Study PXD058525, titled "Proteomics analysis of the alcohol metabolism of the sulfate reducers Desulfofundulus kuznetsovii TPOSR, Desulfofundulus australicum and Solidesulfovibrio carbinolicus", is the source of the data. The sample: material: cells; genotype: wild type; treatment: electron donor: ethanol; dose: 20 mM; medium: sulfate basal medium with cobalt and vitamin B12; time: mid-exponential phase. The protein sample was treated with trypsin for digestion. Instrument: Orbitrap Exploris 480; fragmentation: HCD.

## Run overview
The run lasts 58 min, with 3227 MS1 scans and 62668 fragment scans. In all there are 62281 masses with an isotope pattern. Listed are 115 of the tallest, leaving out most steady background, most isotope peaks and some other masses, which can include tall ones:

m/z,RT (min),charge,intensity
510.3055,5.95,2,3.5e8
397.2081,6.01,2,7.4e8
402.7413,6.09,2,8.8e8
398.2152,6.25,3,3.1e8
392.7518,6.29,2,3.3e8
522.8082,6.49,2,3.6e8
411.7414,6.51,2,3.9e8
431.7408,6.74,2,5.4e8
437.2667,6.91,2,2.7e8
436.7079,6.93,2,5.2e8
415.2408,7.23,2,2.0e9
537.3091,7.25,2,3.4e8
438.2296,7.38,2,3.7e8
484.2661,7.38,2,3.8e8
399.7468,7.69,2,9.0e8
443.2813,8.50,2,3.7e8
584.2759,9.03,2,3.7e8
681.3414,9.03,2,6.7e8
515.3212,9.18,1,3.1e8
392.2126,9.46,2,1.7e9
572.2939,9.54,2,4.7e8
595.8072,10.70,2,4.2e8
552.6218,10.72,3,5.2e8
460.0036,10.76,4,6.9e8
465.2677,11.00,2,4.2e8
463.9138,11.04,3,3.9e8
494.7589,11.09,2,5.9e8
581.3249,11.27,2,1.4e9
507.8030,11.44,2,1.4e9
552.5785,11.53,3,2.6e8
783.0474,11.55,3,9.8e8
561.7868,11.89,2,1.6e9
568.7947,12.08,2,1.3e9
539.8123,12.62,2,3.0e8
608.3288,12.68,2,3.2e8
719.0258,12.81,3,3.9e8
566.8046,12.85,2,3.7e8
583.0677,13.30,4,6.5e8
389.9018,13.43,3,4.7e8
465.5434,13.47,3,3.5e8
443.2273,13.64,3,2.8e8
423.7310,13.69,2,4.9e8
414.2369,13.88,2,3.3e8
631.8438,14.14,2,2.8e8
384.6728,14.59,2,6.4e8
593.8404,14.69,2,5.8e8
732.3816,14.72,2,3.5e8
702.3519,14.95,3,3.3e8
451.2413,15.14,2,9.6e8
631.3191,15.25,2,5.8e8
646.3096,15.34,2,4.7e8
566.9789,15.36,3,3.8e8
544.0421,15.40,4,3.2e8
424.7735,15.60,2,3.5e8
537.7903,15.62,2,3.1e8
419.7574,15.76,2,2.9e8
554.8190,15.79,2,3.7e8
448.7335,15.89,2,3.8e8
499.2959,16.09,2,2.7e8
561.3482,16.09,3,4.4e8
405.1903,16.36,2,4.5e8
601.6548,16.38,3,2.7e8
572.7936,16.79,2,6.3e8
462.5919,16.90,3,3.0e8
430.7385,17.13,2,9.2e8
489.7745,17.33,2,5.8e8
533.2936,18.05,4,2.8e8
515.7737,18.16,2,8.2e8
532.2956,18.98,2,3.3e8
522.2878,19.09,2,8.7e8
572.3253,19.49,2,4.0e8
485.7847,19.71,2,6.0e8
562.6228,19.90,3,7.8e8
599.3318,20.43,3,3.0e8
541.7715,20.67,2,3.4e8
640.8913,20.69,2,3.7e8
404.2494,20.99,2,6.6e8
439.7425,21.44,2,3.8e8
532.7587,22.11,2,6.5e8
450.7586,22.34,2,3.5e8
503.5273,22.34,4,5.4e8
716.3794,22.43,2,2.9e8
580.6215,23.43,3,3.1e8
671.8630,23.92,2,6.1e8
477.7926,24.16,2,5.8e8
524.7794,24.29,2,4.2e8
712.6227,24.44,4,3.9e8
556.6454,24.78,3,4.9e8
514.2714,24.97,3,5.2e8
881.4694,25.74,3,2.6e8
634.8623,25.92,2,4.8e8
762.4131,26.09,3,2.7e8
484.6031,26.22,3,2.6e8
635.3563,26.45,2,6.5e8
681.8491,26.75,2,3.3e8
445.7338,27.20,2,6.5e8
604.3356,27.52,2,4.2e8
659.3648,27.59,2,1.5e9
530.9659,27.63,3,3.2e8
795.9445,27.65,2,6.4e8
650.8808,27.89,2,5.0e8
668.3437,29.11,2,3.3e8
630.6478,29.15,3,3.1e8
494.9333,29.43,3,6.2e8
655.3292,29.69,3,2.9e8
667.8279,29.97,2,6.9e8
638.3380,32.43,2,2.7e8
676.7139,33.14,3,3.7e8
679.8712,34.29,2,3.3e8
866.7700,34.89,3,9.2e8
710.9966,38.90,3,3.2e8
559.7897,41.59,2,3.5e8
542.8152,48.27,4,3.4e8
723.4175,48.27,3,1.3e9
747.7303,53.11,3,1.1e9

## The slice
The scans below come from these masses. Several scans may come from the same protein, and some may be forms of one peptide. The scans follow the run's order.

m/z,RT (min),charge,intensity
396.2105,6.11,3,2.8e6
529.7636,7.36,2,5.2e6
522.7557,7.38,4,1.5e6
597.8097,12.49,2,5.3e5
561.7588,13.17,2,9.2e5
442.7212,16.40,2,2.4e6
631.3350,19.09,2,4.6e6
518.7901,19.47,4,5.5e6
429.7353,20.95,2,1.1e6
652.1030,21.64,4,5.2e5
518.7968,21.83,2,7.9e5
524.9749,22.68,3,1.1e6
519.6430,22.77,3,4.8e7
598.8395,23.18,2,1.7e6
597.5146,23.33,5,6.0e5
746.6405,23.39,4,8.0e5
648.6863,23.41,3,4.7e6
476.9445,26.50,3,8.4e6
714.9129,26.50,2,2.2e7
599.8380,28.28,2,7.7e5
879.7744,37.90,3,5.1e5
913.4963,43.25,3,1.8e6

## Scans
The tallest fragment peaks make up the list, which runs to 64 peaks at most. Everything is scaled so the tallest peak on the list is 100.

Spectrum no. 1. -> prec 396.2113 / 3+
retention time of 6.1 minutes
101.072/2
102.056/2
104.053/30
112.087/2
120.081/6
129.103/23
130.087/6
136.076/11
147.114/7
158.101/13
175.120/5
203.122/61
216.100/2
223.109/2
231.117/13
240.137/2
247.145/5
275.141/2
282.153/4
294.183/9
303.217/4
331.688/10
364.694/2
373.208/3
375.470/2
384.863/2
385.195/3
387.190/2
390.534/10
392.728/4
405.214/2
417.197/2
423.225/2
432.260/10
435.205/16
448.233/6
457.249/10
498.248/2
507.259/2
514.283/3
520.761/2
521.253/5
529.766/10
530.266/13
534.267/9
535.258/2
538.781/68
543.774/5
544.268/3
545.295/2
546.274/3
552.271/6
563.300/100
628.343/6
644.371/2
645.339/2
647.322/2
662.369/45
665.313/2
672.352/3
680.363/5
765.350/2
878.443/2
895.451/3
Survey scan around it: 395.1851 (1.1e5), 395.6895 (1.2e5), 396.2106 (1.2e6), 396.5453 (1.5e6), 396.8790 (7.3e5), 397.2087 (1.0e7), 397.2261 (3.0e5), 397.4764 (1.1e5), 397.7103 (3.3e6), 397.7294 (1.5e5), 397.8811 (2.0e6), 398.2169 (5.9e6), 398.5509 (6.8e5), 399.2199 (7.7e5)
Match: KYSQKEEFK (prob. 99%)
Peak identities:
immonium Q 101.072
immonium E 102.056
immonium F 120.081
y1-H2O 129.103
y1-NH3 130.087
immonium Y 136.076
y1 147.114
b2-NH3 275.141
y2 294.183
precursor-NH3³⁺ 390.534
y3-H2O 405.214
y3 423.225
y7²⁺ 448.233
b4 507.259
b8²⁺ 520.761
y8-NH3²⁺ 521.253
y8²⁺ 529.766
y8²⁺+i 530.266
y4 552.271
y5 680.363
y7-NH3 878.443
y7 895.451

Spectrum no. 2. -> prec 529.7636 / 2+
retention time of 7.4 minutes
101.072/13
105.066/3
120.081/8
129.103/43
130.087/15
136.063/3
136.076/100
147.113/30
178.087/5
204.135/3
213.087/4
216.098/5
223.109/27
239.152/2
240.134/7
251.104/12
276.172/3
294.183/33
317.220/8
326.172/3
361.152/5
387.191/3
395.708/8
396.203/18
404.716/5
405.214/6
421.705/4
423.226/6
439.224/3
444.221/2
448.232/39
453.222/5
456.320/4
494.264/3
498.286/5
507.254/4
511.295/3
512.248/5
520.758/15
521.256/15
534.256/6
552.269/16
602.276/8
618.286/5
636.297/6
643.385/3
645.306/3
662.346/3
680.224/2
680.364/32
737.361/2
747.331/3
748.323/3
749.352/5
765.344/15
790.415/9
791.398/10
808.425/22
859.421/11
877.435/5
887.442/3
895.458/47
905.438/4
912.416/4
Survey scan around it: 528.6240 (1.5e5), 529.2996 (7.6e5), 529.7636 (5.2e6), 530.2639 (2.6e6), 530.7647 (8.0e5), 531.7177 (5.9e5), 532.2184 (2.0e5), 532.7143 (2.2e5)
Relative to scan 1, the neutral mass is about 128.10 Da lighter. Recurring here: scan 1's y1, y2, y3, y4, y5, y7 and y7²⁺.
Match: YSQKEEFK (prob. 99%)
Peak identities:
immonium Q 101.072
immonium F 120.081
y1-H2O 129.103
y1-NH3 130.087
immonium Y 136.076
y1 147.113
int(SQ) 216.098
a2 223.109
b2 251.104
y2-H2O 276.172
y2 294.183
b3-H2O 361.152
int(KEE) 387.191
y6-H2O²⁺ 395.708
y6-NH3²⁺ 396.203
y6²⁺ 404.716
y3-H2O 405.214
y3 423.226
y7-H2O²⁺ 439.224
y7²⁺ 448.232
b4 507.254
precursor-H2O²⁺ 520.758
precursor-NH3²⁺ 521.256
y4-H2O 534.256
y4 552.269
b5-H2O 618.286
b5 636.297
y5 680.364
b6-H2O 747.331
b6-NH3 748.323
b6 765.344
y6-H2O 790.415
y6-NH3 791.398
y6 808.425
y7 895.458
b7 912.416

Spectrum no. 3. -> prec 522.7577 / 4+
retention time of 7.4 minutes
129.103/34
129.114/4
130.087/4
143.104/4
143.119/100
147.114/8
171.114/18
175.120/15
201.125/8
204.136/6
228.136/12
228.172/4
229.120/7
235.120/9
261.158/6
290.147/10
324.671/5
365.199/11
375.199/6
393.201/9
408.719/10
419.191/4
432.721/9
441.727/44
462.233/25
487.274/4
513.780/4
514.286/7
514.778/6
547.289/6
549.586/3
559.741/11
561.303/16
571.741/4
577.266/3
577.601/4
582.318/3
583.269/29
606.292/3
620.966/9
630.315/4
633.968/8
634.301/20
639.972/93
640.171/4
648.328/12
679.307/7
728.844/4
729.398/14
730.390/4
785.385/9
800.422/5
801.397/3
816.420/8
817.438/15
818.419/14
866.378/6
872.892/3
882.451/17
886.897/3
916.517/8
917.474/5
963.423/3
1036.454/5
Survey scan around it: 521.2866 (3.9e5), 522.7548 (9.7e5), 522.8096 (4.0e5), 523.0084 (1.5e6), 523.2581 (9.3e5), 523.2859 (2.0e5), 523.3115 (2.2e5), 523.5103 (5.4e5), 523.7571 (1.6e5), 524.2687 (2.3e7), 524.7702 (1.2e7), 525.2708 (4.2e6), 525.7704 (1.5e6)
Match: unidentified

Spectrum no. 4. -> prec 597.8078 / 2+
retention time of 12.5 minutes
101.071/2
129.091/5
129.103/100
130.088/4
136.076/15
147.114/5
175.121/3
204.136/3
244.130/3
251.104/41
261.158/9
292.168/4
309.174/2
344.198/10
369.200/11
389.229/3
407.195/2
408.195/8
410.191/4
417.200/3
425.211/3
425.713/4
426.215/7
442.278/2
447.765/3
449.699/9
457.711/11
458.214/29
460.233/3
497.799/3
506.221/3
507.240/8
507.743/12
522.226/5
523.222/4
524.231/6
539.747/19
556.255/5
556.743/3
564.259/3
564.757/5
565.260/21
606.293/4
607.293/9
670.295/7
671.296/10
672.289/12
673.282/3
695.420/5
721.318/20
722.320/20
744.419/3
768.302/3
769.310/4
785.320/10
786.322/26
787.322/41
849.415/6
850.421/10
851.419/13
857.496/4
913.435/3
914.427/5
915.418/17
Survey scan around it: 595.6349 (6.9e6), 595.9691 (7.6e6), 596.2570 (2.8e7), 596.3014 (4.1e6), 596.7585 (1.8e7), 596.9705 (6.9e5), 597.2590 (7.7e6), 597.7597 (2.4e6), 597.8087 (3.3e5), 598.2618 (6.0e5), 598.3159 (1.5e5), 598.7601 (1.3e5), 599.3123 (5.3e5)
Match: no confident match

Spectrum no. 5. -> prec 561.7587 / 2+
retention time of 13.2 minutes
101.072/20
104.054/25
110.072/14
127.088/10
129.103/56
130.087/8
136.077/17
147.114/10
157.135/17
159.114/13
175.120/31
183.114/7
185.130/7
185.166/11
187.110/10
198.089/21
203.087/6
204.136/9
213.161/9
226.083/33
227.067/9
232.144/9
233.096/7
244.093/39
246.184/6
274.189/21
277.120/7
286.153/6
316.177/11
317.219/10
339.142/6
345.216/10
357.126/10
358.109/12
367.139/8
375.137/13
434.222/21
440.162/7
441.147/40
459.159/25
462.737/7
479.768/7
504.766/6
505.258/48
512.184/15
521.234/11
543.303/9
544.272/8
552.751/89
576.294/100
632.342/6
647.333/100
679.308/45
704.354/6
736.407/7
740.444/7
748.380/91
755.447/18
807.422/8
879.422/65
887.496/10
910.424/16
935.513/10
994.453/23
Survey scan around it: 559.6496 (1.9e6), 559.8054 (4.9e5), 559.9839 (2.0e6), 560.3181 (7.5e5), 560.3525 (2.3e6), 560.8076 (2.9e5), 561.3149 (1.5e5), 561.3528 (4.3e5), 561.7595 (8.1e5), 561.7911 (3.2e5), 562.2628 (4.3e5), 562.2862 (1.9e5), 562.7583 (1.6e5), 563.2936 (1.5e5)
Match: QDMTAAAMQR (prob. 99%)
Peak identities:
a1 101.072
immonium M 104.054
y1 175.120
int(AM) 203.087
b2-H2O 226.083
b2-NH3 227.067
int(MT) 233.096
b2 244.093
y2-NH3 286.153
b3-H2O 357.126
b3-NH3 358.109
b3 375.137
y3 434.222
b4-NH3 459.159
y4 505.258
precursor-H2O²⁺ 552.751
y5 576.294
y6 647.333
y7 748.380
y8 879.422
y9 994.453

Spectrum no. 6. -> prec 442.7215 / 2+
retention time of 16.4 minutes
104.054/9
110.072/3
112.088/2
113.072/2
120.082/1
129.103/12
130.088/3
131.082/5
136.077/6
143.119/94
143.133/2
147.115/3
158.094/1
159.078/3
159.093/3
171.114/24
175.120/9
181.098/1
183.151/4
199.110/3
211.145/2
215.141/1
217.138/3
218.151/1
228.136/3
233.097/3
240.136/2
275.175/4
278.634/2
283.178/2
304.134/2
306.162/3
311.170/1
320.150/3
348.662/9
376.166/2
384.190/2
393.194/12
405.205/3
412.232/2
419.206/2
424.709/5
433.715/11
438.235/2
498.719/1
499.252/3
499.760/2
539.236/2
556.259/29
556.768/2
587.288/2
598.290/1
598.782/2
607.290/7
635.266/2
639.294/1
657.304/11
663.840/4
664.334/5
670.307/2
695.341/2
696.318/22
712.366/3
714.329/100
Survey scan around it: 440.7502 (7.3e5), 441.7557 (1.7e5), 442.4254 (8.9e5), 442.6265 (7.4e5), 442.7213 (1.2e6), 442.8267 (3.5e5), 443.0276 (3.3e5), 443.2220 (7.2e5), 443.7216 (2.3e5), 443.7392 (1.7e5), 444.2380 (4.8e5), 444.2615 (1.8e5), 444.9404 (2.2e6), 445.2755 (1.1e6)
Match: GLGTYSMR (prob. 99%)
Peak identities:
immonium M 104.054
immonium R-NH3 112.088
int(GT-CO) 131.082
immonium Y 136.077
a2 143.119
y1-NH3 158.094
int(GT) 159.078
b2 171.114
y1 175.120
b3 228.136
y4²⁺ 278.634
y2 306.162
b4-H2O 311.170
y5-H2O²⁺ 320.150
y6-H2O²⁺ 348.662
y3-NH3 376.166
y3 393.194
y7-H2O²⁺ 405.205
precursor-H2O²⁺ 433.715
y4-NH3 539.236
y4 556.259
y5-H2O 639.294
y5 657.304
y6-H2O 696.318
y6 714.329

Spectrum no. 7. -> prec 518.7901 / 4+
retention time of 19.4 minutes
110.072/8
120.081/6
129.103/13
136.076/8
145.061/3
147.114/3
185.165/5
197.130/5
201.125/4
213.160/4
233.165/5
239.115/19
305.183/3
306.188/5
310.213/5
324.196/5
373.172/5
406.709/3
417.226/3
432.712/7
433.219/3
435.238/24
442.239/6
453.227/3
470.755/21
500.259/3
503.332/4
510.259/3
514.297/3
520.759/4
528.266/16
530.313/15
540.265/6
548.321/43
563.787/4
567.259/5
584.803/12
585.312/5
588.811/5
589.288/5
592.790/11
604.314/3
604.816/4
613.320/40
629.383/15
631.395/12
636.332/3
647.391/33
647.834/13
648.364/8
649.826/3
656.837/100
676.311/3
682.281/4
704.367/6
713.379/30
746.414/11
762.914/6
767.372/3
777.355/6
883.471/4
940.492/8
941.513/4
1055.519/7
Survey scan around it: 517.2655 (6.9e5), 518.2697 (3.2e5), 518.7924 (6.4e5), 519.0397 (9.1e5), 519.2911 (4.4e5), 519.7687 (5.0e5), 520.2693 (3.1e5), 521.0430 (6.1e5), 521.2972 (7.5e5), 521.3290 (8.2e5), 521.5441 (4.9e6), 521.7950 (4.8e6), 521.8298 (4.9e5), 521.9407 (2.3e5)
Match: HTPVIVISGLDGHDQSIRK (prob. 99%)
Peak identities:
immonium H 110.072
y1-H2O 129.103
int(SG) 145.061
y1 147.114
int(VI-CO) 185.165
int(PV) 197.130
int(IS) 201.125
int(VI) 213.160
b2 239.115
int(PVI) 310.213
b6²⁺ 324.196
int(SGLD) 373.172
b4-H2O 417.226
b4 435.238
y7²⁺ 442.239
y8²⁺ 470.755
y4 503.332
y9²⁺ 528.266
b5-H2O 530.313
b5 548.321
y10²⁺ 584.803
y11-H2O²⁺ 604.314
y11-NH3²⁺ 604.816
y11²⁺ 613.320
b6-H2O 629.383
y5 631.395
b6 647.391
y12-H2O²⁺ 647.834
y12²⁺ 656.837
y13-H2O²⁺ 704.367
y13²⁺ 713.379
y6 746.414
y14²⁺ 762.914
y7 883.471
y8 940.492
y9 1055.519

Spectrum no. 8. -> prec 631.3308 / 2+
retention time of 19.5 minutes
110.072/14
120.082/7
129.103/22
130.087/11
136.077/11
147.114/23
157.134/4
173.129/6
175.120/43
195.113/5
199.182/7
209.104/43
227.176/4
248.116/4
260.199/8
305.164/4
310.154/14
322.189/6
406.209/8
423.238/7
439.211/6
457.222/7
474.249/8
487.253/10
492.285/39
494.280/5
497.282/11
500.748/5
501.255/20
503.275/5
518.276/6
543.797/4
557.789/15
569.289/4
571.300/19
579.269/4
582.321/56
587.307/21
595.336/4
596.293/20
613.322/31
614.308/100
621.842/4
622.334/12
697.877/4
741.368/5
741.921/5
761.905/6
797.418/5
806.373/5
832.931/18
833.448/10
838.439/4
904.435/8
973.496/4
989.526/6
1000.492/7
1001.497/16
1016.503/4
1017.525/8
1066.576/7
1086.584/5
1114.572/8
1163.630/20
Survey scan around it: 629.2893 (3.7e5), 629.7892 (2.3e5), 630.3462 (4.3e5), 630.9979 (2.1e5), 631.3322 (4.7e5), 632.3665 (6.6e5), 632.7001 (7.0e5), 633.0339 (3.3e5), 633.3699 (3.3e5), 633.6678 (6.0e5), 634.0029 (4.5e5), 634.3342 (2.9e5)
Match: not identified

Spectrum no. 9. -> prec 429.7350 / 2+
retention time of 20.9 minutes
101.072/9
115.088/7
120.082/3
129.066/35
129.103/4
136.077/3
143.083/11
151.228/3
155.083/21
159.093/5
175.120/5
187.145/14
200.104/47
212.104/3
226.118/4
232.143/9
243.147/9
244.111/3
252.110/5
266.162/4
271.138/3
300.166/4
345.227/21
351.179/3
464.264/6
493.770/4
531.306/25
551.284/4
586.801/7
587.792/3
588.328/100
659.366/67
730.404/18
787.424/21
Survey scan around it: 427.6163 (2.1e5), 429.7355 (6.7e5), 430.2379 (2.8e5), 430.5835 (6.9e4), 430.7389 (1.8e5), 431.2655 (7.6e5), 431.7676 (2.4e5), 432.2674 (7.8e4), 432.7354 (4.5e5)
Match: AGAAGWLGR (prob. 99%)
Peak identities:
a2 101.072
int(AA-CO) 115.088
b2 129.066
int(AA) 143.083
immonium W 159.093
y1 175.120
b3 200.104
y2 232.143
a4 243.147
int(GW) 244.111
b4 271.138
y3 345.227
y4 531.306
y5 588.328
y6 659.366
y7 730.404
y8 787.424

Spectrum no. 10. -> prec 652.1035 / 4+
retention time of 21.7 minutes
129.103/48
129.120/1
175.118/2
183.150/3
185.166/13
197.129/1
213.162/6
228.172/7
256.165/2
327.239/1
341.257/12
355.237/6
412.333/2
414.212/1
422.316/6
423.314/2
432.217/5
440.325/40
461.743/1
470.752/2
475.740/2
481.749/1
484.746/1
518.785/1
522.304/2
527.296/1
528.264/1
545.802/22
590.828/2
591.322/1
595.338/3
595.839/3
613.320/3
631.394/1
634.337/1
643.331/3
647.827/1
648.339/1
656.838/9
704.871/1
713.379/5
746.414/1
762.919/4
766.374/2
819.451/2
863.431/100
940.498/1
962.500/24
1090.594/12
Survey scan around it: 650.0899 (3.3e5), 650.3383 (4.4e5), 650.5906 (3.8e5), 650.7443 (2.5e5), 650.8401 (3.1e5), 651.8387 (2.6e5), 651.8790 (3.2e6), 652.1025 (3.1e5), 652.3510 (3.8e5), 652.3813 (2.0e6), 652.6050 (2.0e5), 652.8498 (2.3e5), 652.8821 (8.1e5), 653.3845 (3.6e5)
Relative to scan 7, this peptide measures about 533.25 Da heavier. The peaks in common include that scan's y6, y8, y8²⁺, y9²⁺, y11²⁺, y12²⁺, y13²⁺ and y14²⁺. Shifted by that mass, divided by the ion's charge: that scan's b6²⁺ to 590.828 (b10²⁺ here).
Match: EEFKHTPVIVISGLDGHDQSIRK (prob. 90%)
Peak identities:
y1-H2O 129.103
y8-H2O²⁺ 461.743
y8²⁺ 470.752
b8-H2O²⁺ 475.740
b8²⁺ 484.746
y9²⁺ 528.264
b10²⁺ 590.828
y11²⁺ 613.320
y5 631.394
y12-H2O²⁺ 647.827
y12²⁺ 656.838
y13-NH3²⁺ 704.871
y13²⁺ 713.379
y6 746.414
y14²⁺ 762.919
y15²⁺ 819.451
y8 940.498
Likely co-fragmented peptide: LVKVPDEIAYR (2+), giving y1 175.118, b2 213.162, b3 341.257, b4 440.325, y4 522.304, y6 766.374, y7 863.431, y8 962.500, y9 1090.594

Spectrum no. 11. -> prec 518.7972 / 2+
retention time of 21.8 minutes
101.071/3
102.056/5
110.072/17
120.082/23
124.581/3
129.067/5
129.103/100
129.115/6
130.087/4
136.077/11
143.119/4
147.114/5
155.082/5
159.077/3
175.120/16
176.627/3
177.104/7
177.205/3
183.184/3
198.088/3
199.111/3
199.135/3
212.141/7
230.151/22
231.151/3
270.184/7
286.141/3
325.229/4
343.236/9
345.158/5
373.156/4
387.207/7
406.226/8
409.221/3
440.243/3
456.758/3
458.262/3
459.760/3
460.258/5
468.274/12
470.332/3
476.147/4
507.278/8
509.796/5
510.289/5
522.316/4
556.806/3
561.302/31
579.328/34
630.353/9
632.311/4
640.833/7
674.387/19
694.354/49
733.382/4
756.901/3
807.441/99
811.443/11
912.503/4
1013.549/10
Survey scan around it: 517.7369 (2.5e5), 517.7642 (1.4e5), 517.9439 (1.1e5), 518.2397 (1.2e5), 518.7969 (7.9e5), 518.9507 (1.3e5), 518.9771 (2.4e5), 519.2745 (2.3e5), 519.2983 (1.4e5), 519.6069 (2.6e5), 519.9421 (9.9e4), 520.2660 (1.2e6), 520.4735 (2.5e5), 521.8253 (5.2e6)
Match: TKLDGLFSR (prob. 99%)
Peak identities:
immonium F 120.082
immonium R 129.115
y1 175.120
b2-H2O 212.141
b2 230.151
int(LDG) 286.141
b3 343.236
y3 409.221
b4 458.262
y8-NH3²⁺ 459.760
y8²⁺ 468.274
y5 579.328
y6 694.354
y7 807.441

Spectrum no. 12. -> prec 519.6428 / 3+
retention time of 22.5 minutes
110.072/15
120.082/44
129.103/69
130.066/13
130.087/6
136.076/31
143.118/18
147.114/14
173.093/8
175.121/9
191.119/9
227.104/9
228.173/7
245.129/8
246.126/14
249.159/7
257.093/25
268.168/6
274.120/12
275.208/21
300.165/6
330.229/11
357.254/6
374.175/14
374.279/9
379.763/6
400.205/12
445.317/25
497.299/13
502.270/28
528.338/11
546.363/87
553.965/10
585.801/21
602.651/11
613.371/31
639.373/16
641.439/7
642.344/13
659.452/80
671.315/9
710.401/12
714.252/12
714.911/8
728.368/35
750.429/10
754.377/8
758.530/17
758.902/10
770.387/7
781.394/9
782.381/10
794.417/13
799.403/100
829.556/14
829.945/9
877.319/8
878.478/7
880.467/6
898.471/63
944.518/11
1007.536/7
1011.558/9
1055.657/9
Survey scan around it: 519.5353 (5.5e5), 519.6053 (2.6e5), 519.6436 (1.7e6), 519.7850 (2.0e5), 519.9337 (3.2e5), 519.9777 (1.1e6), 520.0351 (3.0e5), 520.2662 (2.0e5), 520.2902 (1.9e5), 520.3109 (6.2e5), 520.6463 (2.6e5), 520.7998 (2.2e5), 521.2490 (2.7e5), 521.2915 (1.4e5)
Match: KPFEPEAVLTAVKK (prob. 99%)
Peak identities:
immonium F 120.082
y1-H2O 129.103
y1-NH3 130.087
y1 147.114
int(TA) 173.093
int(EP) 227.104
int(VK) 228.173
int(PF) 245.129
y2 275.208
b5²⁺ 300.165
y6²⁺ 330.229
y3-NH3 357.254
int(PFE) 374.175
y3 374.279
y7²⁺ 379.763
b7²⁺ 400.205
y4 445.317
b4 502.270
y5 546.363
y6-H2O 641.439
y6 659.452
y13²⁺ 714.911
b6 728.368
b7-H2O 781.394
b7-NH3 782.381
b7 799.403
y8 829.556
b8-H2O 880.467
b8 898.471
b9 1011.558
y10 1055.657

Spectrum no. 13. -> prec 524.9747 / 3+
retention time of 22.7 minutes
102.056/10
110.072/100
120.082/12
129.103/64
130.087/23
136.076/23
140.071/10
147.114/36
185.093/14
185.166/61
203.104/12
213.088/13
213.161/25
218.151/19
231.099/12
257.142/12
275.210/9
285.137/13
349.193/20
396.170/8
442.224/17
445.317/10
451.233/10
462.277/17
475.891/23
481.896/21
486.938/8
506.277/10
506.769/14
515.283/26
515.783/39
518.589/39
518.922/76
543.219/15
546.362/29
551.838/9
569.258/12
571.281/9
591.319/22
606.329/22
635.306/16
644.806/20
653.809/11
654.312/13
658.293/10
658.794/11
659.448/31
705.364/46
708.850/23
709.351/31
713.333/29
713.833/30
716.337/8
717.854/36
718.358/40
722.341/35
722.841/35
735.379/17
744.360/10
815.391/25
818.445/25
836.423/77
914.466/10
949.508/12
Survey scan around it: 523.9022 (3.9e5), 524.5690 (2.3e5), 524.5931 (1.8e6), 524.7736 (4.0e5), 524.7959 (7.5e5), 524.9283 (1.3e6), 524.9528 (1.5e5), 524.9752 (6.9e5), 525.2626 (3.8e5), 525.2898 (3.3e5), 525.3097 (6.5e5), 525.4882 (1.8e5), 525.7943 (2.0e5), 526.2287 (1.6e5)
Match: KPFEP(ox)EAVLTAVKK (prob. 20%); KP(ox)FEPEAVLTAVKK (prob. 15%)
Peak identities, taking the likeliest candidate:
immonium E 102.056
immonium F 120.082
y1-H2O 129.103
y1-NH3 130.087
y1 147.114
y2 275.210
y4 445.317
y5 546.362
b11-H2O²⁺ 591.319
y6 659.448
b6 744.360
b7 815.391
b8 914.466

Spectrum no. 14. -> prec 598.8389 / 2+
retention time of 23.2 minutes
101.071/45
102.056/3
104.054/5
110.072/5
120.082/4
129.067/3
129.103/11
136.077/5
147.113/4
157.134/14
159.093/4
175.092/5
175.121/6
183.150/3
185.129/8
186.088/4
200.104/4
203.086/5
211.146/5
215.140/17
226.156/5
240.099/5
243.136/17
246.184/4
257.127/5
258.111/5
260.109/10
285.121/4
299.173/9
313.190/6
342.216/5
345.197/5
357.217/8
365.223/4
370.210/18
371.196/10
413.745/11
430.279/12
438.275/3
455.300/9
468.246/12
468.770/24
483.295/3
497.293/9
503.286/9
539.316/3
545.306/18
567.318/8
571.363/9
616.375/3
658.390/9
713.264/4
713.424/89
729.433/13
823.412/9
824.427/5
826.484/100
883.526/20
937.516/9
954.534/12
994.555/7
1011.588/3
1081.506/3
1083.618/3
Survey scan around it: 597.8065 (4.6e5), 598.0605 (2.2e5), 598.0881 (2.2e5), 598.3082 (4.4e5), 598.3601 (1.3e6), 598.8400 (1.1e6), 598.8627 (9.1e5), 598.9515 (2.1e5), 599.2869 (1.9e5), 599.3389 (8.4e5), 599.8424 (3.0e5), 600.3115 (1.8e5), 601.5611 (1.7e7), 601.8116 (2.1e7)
Match: LEQPAIDAIAR (prob. 99%)
Peak identities:
immonium Q 101.071
immonium E 102.056
y1 175.121
a2 215.140
b2 243.136
y3-NH3 342.216
y7²⁺ 365.223
b3 371.196
y8²⁺ 413.745
y4 430.279
b4 468.246
y9-H2O²⁺ 468.770
y5 545.306
y6 658.390
y7 729.433
y8 826.484
y9-NH3 937.516
y9 954.534
Likely co-fragmented peptide: LAQGIPLGAEVK (2+), giving y1 147.113, b2 185.129, y2 246.184, b3 313.190, b4 370.210, b5 483.295, y5 503.286, y7 713.424, y9 883.526, y10 1011.588

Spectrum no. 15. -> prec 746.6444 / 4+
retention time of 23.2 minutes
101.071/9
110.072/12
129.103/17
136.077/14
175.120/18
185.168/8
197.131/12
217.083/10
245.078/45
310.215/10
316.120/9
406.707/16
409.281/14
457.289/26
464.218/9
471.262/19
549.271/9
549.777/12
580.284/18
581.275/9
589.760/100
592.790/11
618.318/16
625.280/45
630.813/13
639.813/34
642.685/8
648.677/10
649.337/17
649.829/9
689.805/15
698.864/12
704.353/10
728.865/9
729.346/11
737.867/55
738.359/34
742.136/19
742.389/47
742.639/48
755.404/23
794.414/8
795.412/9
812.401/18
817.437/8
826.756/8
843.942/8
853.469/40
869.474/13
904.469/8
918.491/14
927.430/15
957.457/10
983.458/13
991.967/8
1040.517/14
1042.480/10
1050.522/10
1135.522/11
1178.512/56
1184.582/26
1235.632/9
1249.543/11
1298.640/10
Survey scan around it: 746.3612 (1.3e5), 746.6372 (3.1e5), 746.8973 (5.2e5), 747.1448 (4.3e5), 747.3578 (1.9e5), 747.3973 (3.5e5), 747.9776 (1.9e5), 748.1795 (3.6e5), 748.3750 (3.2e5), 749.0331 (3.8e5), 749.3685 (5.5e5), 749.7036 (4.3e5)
Match: YSQKEEFKHTPVIVISGLDGHDQSIR (prob. 90%)
Peak identities:
immonium Q 101.071
immonium H 110.072
immonium Y 136.077
y1 175.120
int(PV) 197.131
int(PVI) 310.215
y7²⁺ 406.707
int(PVIV) 409.281
y8²⁺ 464.218
y10²⁺ 549.271
y10²⁺+i 549.777
b9-H2O²⁺ 580.284
y11²⁺ 592.790
y5 618.318
b10-H2O²⁺ 630.813
b10²⁺ 639.813
b17³⁺ 648.677
y12²⁺ 649.337
y13²⁺ 698.864
b12-H2O²⁺ 728.865
b12-NH3²⁺ 729.346
b12²⁺ 737.867
y6-NH3 738.359
precursor-H2O⁴⁺ 742.136
precursor-NH3⁴⁺ 742.389
precursor-NH3⁴⁺+i 742.639
y14²⁺ 755.404
b13²⁺ 794.414
y7 812.401
b14²⁺ 843.942
y16²⁺ 853.469
y8 927.430
b8 1040.517
y11 1184.582

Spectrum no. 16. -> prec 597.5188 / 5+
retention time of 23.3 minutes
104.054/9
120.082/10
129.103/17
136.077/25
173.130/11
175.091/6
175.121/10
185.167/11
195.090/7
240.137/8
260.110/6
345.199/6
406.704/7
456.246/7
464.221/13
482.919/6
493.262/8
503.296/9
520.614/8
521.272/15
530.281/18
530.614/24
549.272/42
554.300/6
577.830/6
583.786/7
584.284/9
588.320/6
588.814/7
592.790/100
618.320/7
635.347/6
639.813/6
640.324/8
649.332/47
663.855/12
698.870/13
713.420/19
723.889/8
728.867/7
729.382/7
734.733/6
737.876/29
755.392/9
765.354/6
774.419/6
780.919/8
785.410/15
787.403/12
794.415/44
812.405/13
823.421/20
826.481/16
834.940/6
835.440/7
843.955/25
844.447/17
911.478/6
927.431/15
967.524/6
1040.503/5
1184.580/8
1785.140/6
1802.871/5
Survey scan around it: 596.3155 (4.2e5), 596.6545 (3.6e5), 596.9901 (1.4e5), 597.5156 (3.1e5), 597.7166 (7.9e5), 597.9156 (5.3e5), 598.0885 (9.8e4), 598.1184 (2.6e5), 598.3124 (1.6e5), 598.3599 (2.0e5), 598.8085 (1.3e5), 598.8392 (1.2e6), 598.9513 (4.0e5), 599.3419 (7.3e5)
The same neutral mass as scan 15, at another charge and at about the same time. Recurring here: that scan's y7²⁺, y8, y8²⁺, y10²⁺, y11, y11²⁺, y12²⁺ and y13²⁺.
Match: YSQKEEFKHTPVIVISGLDGHDQSIR (prob. 90%)
Peak identities:
immonium F 120.082
immonium Y 136.077
y1 175.121
int(GH) 195.090
y7²⁺ 406.704
y8²⁺ 464.221
y4 503.296
y10²⁺ 549.272
y11-H2O²⁺ 583.786
y11-NH3²⁺ 584.284
y11²⁺ 592.790
y5 618.320
b10²⁺ 639.813
y12-H2O²⁺ 640.324
y12²⁺ 649.332
y13²⁺ 698.870
b12-H2O²⁺ 728.867
b12²⁺ 737.876
y6 755.392
b6 765.354
b13-H2O²⁺ 785.410
b13²⁺ 794.415
y7 812.405
b14-H2O²⁺ 834.940
b14-NH3²⁺ 835.440
b14²⁺ 843.955
y16-H2O²⁺ 844.447
y8 927.431
b8 1040.503
y11 1184.580

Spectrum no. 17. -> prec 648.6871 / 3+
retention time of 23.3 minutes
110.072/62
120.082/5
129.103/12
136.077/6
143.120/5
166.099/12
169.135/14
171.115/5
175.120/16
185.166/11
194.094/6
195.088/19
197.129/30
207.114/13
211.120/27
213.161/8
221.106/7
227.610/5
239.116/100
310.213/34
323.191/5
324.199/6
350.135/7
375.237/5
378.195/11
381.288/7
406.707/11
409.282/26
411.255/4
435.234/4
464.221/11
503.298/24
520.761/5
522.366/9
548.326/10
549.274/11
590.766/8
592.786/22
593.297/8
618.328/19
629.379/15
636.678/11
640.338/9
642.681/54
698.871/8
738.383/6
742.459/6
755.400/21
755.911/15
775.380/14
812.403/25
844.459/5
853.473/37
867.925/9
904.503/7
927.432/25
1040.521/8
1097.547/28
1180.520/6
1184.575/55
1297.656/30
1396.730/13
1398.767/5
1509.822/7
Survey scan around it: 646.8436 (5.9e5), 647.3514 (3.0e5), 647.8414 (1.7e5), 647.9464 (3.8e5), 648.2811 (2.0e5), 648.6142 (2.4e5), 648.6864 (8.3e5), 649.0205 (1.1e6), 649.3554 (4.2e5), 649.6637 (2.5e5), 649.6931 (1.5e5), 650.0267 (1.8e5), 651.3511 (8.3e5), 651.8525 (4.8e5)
Relative to scan 7, this peptide measures about 128.09 Da lighter. The peaks in common include scan 7's b2, b4, b5 and b6²⁺. Shifted by that mass, divided by the ion's charge: that scan's y4 to 375.237 (y3 here), y5 to 503.298 (y4 here), y6 to 618.328 (y5 here), y7²⁺ to 378.195 (y6²⁺ here), y8 to 812.403 (y7 here).
Match: HTPVIVISGLDGHDQSIR (prob. 99%)
Peak identities:
immonium H 110.072
int(GL-CO) 143.120
int(PV-CO) 169.135
int(GL) 171.115
y1 175.120
int(VI-CO) 185.166
int(GH) 195.088
int(PV) 197.129
a2 211.120
int(VI) 213.161
b2-H2O 221.106
b2 239.116
int(PVI) 310.213
b6²⁺ 324.199
y3 375.237
y6²⁺ 378.195
y7²⁺ 406.707
int(PVIV) 409.282
b4 435.234
y8²⁺ 464.221
y4 503.298
y9²⁺ 520.761
int(PVIVI) 522.366
b5 548.326
y10²⁺ 549.274
y11²⁺ 592.786
y5 618.328
b6-H2O 629.379
precursor-H2O³⁺ 642.681
y13²⁺ 698.871
b7-H2O 742.459
y14²⁺ 755.400
y7 812.403
y16-H2O²⁺ 844.459
y16²⁺ 853.473
y8 927.432
y9 1040.521
y10 1097.547
y11 1184.575
y12 1297.656
y13 1396.730
y14 1509.822

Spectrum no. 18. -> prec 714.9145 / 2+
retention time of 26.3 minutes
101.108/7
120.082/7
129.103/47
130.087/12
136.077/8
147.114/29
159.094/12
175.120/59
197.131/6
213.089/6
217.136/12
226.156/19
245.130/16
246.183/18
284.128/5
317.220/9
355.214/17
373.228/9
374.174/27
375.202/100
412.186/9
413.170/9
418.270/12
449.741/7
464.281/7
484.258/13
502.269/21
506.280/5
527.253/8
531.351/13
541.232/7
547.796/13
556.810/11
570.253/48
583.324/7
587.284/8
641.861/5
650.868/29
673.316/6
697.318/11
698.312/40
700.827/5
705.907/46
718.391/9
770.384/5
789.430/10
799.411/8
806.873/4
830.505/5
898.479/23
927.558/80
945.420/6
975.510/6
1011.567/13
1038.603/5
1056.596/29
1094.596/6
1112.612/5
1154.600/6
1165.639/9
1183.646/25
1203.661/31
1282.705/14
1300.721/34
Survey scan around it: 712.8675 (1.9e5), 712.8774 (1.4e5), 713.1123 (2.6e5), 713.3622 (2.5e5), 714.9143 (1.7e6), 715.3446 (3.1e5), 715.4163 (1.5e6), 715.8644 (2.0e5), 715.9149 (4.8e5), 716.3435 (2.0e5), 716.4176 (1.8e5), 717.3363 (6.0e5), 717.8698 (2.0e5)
Compared with scan 12, the neutral mass is about 128.09 Da lighter. Recurring here: scan 12's b4, b7, b8, b9 and y1. Moved by the same mass: that scan's y3 to 246.183 (y2 here), y4 to 317.220 (y3 here), y5 to 418.270 (y4 here), y6 to 531.351 (y5 here), y10 to 927.558 (y9 here).
Match: KPFEPEAVLTAVK (prob. 99%)
Peak identities:
a1 101.108
immonium F 120.082
y1-H2O 129.103
y1-NH3 130.087
y1 147.114
int(PF-CO) 217.136
b2 226.156
int(PF) 245.130
y2 246.183
y3 317.220
b3-H2O 355.214
b3 373.228
int(PFE) 374.174
y4 418.270
b8²⁺ 449.741
y9²⁺ 464.281
b4-H2O 484.258
b4 502.269
b9²⁺ 506.280
y5 531.351
b10-H2O²⁺ 547.796
b10²⁺ 556.810
b11-H2O²⁺ 583.324
b12²⁺ 641.861
y12²⁺ 650.868
precursor-H2O²⁺ 705.907
b7 799.411
y8 830.505
b8 898.479
y9 927.558
b9 1011.567
y10-H2O 1038.603
y10 1056.596
b10-H2O 1094.596
b10 1112.612
b11-H2O 1165.639
b11 1183.646
y11 1203.661
b12 1282.705
y12 1300.721

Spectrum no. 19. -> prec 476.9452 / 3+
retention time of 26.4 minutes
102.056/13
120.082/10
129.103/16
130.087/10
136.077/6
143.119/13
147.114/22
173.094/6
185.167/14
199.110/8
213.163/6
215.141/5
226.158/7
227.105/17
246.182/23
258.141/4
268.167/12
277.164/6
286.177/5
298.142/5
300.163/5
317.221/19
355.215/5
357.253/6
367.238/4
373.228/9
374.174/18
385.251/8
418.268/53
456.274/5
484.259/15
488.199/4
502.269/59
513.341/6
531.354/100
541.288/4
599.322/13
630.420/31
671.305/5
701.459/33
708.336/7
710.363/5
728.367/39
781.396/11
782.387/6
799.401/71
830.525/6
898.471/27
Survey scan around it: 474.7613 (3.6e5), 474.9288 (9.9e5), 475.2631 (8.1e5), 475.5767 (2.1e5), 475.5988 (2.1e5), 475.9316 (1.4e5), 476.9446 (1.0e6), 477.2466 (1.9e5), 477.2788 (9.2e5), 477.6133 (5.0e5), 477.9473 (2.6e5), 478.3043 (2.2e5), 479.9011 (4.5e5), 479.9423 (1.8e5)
Same neutral mass as scan 18, in a different charge state and at about the same time. Shared peaks include scan 18's b4, b7, b8, y1, y2, y3, y4 and y5.
Match: KPFEPEAVLTAVK (prob. 99%)
Peak identities:
immonium E 102.056
immonium F 120.082
y1-H2O 129.103
y1-NH3 130.087
y1 147.114
int(TA) 173.094
int(VL-CO) 185.167
int(EP-CO) 199.110
int(VL) 213.163
int(LT) 215.141
b2 226.158
int(EP) 227.105
y2 246.182
int(LTA-H2O) 268.167
int(LTA) 286.177
int(PEA) 298.142
b5²⁺ 300.163
y3 317.221
b3-H2O 355.215
b3 373.228
int(PFE) 374.174
y4 418.268
b4-H2O 484.259
b4 502.269
y5-H2O 513.341
y5 531.354
b5 599.322
y6 630.420
int(PFEPEA) 671.305
y7 701.459
b6 728.367
b7-H2O 781.396
b7 799.401
b8 898.471

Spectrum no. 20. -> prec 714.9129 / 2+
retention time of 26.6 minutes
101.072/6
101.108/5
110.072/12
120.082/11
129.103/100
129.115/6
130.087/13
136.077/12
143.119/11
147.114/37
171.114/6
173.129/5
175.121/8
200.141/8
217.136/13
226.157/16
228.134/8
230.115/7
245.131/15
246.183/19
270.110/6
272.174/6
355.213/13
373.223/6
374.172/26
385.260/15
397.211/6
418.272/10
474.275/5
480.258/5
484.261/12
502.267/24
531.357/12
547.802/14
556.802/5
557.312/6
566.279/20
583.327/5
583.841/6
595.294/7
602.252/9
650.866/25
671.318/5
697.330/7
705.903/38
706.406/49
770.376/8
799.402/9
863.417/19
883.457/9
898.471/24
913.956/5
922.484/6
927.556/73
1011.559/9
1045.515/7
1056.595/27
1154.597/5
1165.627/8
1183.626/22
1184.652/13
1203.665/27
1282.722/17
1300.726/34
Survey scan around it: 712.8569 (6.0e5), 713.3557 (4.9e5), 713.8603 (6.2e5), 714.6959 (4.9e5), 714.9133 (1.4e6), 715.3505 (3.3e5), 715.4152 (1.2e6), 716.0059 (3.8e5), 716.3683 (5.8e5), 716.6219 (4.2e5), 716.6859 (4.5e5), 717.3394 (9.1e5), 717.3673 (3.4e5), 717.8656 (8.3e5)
The same neutral mass as scan 19, in a different charge state and at about the same time. Shared peaks include scan 19's b3, b4, b7, b8, y1, y2, y4 and y5.
Match: KPFEPEAVLTAVK (prob. 99%)
Peak identities:
a1 101.108
immonium F 120.082
y1-H2O 129.103
y1-NH3 130.087
int(AV-CO) 143.119
y1 147.114
int(AV) 171.114
int(PF-CO) 217.136
b2 226.157
int(PF) 245.131
y2 246.183
b3-H2O 355.213
b3 373.223
int(PFE) 374.172
int(PEAV) 397.211
y4 418.272
a4 474.275
b4-H2O 484.261
b4 502.267
y5 531.357
b10-H2O²⁺ 547.802
b10²⁺ 556.802
b11-H2O²⁺ 583.327
y12²⁺ 650.866
precursor-H2O²⁺ 705.903
precursor-NH3²⁺ 706.406
b7 799.402
b8 898.471
y9 927.556
b9 1011.559
y10 1056.595
b11-H2O 1165.627
b11 1183.626
y11 1203.665
b12 1282.722
y12 1300.726

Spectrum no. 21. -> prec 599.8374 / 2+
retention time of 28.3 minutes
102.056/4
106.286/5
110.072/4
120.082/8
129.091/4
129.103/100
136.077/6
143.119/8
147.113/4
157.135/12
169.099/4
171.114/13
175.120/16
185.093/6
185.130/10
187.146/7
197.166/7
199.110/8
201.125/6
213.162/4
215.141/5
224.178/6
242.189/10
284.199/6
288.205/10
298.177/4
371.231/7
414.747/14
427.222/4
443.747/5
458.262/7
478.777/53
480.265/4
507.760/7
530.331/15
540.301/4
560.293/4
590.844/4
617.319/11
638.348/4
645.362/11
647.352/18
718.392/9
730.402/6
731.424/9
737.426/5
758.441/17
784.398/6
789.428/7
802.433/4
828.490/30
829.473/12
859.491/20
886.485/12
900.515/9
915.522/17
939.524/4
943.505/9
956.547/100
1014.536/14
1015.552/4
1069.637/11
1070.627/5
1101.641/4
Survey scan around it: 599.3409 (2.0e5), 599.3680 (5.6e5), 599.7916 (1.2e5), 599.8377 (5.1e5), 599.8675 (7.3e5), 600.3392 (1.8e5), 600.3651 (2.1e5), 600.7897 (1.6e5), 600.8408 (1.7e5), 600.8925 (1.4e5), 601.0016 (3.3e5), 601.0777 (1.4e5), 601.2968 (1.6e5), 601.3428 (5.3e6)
Match: ALAGPAAPFDIR (prob. 99%)
Peak identities:
immonium F 120.082
a2 157.135
y1 175.120
b2 185.130
y2 288.205
y8²⁺ 443.747
y5 647.352
y6 718.392
y7 789.428
y8 886.485
y9 943.505
y10 1014.536
Likely co-fragmented peptide: KLPTLDILER (2+), giving b2 242.189, y4 530.331, y5 645.362, y6 758.441, y7 859.491, y8 956.547, y9 1069.637

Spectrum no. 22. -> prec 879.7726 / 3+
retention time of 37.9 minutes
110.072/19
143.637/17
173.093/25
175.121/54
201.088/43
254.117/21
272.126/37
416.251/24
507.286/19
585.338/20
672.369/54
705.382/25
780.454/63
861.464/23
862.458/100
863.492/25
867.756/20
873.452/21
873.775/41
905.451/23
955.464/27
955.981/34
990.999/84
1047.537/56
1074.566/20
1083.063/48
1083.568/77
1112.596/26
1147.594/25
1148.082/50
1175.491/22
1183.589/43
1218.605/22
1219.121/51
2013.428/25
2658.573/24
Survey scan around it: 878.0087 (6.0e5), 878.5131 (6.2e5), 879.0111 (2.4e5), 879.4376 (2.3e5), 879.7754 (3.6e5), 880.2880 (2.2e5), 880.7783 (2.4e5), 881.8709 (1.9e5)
Match: EAAAEALATLWREDNWHPDLTAR picked at isotope +1 (prob. 90%)
Peak identities:
immonium H 110.072
a2 173.093
y1 175.121
b2 201.088
b3-H2O 254.117
b3 272.126
y6 672.369
precursor-H2O³⁺ 873.452
precursor-NH3³⁺ 873.775
b16-H2O²⁺ 905.451
y15²⁺ 955.464
y16²⁺ 990.999
y17²⁺ 1047.537
y18²⁺ 1083.063
y18²⁺+i 1083.568
y19²⁺ 1147.594
y21²⁺ 1218.605

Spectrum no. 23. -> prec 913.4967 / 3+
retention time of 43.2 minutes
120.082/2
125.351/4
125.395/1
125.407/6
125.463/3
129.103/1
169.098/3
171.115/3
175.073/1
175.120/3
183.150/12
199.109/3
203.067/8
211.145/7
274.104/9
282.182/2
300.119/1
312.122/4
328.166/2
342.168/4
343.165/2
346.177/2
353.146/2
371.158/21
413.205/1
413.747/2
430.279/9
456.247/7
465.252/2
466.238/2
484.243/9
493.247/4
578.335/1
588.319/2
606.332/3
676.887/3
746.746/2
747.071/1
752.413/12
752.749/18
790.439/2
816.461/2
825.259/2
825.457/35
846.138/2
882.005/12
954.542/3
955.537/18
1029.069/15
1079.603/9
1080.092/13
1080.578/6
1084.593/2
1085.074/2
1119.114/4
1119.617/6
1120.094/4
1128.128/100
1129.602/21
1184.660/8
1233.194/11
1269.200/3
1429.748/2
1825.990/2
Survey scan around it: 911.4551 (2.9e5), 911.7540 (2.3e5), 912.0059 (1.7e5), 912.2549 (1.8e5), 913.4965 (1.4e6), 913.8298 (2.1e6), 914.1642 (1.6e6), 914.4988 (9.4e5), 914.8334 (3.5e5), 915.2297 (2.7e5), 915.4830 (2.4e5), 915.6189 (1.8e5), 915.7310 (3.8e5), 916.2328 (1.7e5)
Relative to scan 14, the neutral mass is about 1541.81 Da heavier. The peaks in common include scan 14's y1, y4, y8²⁺ and y9.
Match: SDAPLPTFFLPAERLEQPAIDAIAR (prob. 99%)
Peak identities:
immonium F 120.082
int(AP) 169.098
int(PT-CO) 171.115
a2 175.073
y1 175.120
int(PL-CO) 183.150
int(PT) 199.109
b2 203.067
int(PL) 211.145
b3 274.104
int(APL) 282.182
int(PTF-H2O) 328.166
a4 343.165
int(PTF) 346.177
b4-H2O 353.146
b4 371.158
y8²⁺ 413.747
y4 430.279
a5 456.247
b5-H2O 466.238
b5 484.243
int(PTFF) 493.247
int(PTFFL) 606.332
y12²⁺ 676.887
y15²⁺ 825.457
y23³⁺ 846.138
y16²⁺ 882.005
y9 954.542
y17²⁺ 955.537
y18²⁺ 1029.069
y19²⁺ 1079.603
y20-H2O²⁺ 1119.114
y20-NH3²⁺ 1119.617
y20²⁺ 1128.128
y21²⁺ 1184.660
y22²⁺ 1233.194

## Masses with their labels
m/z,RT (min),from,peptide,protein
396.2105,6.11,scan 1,KYSQKEEFK,Response regulator (A0A4P6I3E0)
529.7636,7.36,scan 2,YSQKEEFK,Response regulator (A0A4P6I3E0)
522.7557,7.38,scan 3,unlabelled,-
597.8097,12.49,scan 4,unlabelled,-
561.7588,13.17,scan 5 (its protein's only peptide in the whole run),QDMTAAAMQR,Uncharacterized protein (A0A4P6HQ10) (rests on one peptide)
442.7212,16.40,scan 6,GLGTYSMR,Sensor histidine kinase (A0A4P6HM27)
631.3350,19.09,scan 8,unlabelled,-
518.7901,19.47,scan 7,HTPVIVISGLDGHDQSIRK,Response regulator (A0A4P6I3E0)
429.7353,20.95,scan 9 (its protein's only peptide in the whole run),AGAAGWLGR,DUF1501 domain-containing protein (A0A4V0YR46) (rests on one peptide)
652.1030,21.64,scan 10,EEFKHTPVIVISGLDGHDQSIRK,Response regulator (A0A4P6I3E0)
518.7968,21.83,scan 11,TKLDGLFSR,Glycosyl transferase family 2 (A0A4P6HHE7)
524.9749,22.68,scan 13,KPFEP(ox)EAVLTAVKK (only a guess),"Response regulator (A0A4P6I3E0), if the peptide is right"
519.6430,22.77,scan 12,KPFEPEAVLTAVKK,Response regulator (A0A4P6I3E0)
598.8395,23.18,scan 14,LEQPAIDAIAR,Sensor histidine kinase (A0A4P6HM27)
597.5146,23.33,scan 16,YSQKEEFKHTPVIVISGLDGHDQSIR,Response regulator (A0A4P6I3E0)
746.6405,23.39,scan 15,YSQKEEFKHTPVIVISGLDGHDQSIR,Response regulator (A0A4P6I3E0)
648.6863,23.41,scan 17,HTPVIVISGLDGHDQSIR,Response regulator (A0A4P6I3E0)
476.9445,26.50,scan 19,KPFEPEAVLTAVK,Response regulator (A0A4P6I3E0)
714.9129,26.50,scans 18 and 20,KPFEPEAVLTAVK,Response regulator (A0A4P6I3E0)
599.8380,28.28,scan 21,ALAGPAAPFDIR,Glycosyl transferase family 2 (A0A4P6HHE7)
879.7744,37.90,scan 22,EAAAEALATLWREDNWHPDLTAR picked at isotope +1,Glycosyl transferase family 2 (A0A4P6HHE7)
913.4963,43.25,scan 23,SDAPLPTFFLPAERLEQPAIDAIAR,Sensor histidine kinase (A0A4P6HM27)

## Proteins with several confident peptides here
- Scans 1, 2, 7, 10, 12, 15, 16, 17, 18, 19 and 20: 8 peptides of Response regulator (C3Y92_14665, A0A4P6I3E0, Solidesulfovibrio carbinolicus). These scans cover residues 67-94 and 101-114 of its 118 residues. Scan 13 may belong here too.
- Scans 6, 14 and 23: 3 peptides of Sensor histidine kinase (C3Y92_11260, A0A4P6HM27, Solidesulfovibrio carbinolicus). These scans cover residues 2-26 and 342-349 of its 378 residues.
- Scans 11, 21 and 22: 3 peptides of Glycosyl transferase family 2 (C3Y92_01085, A0A4P6HHE7, Solidesulfovibrio carbinolicus). These scans cover residues 217-239, 442-453 and 508-516 of its 547 residues.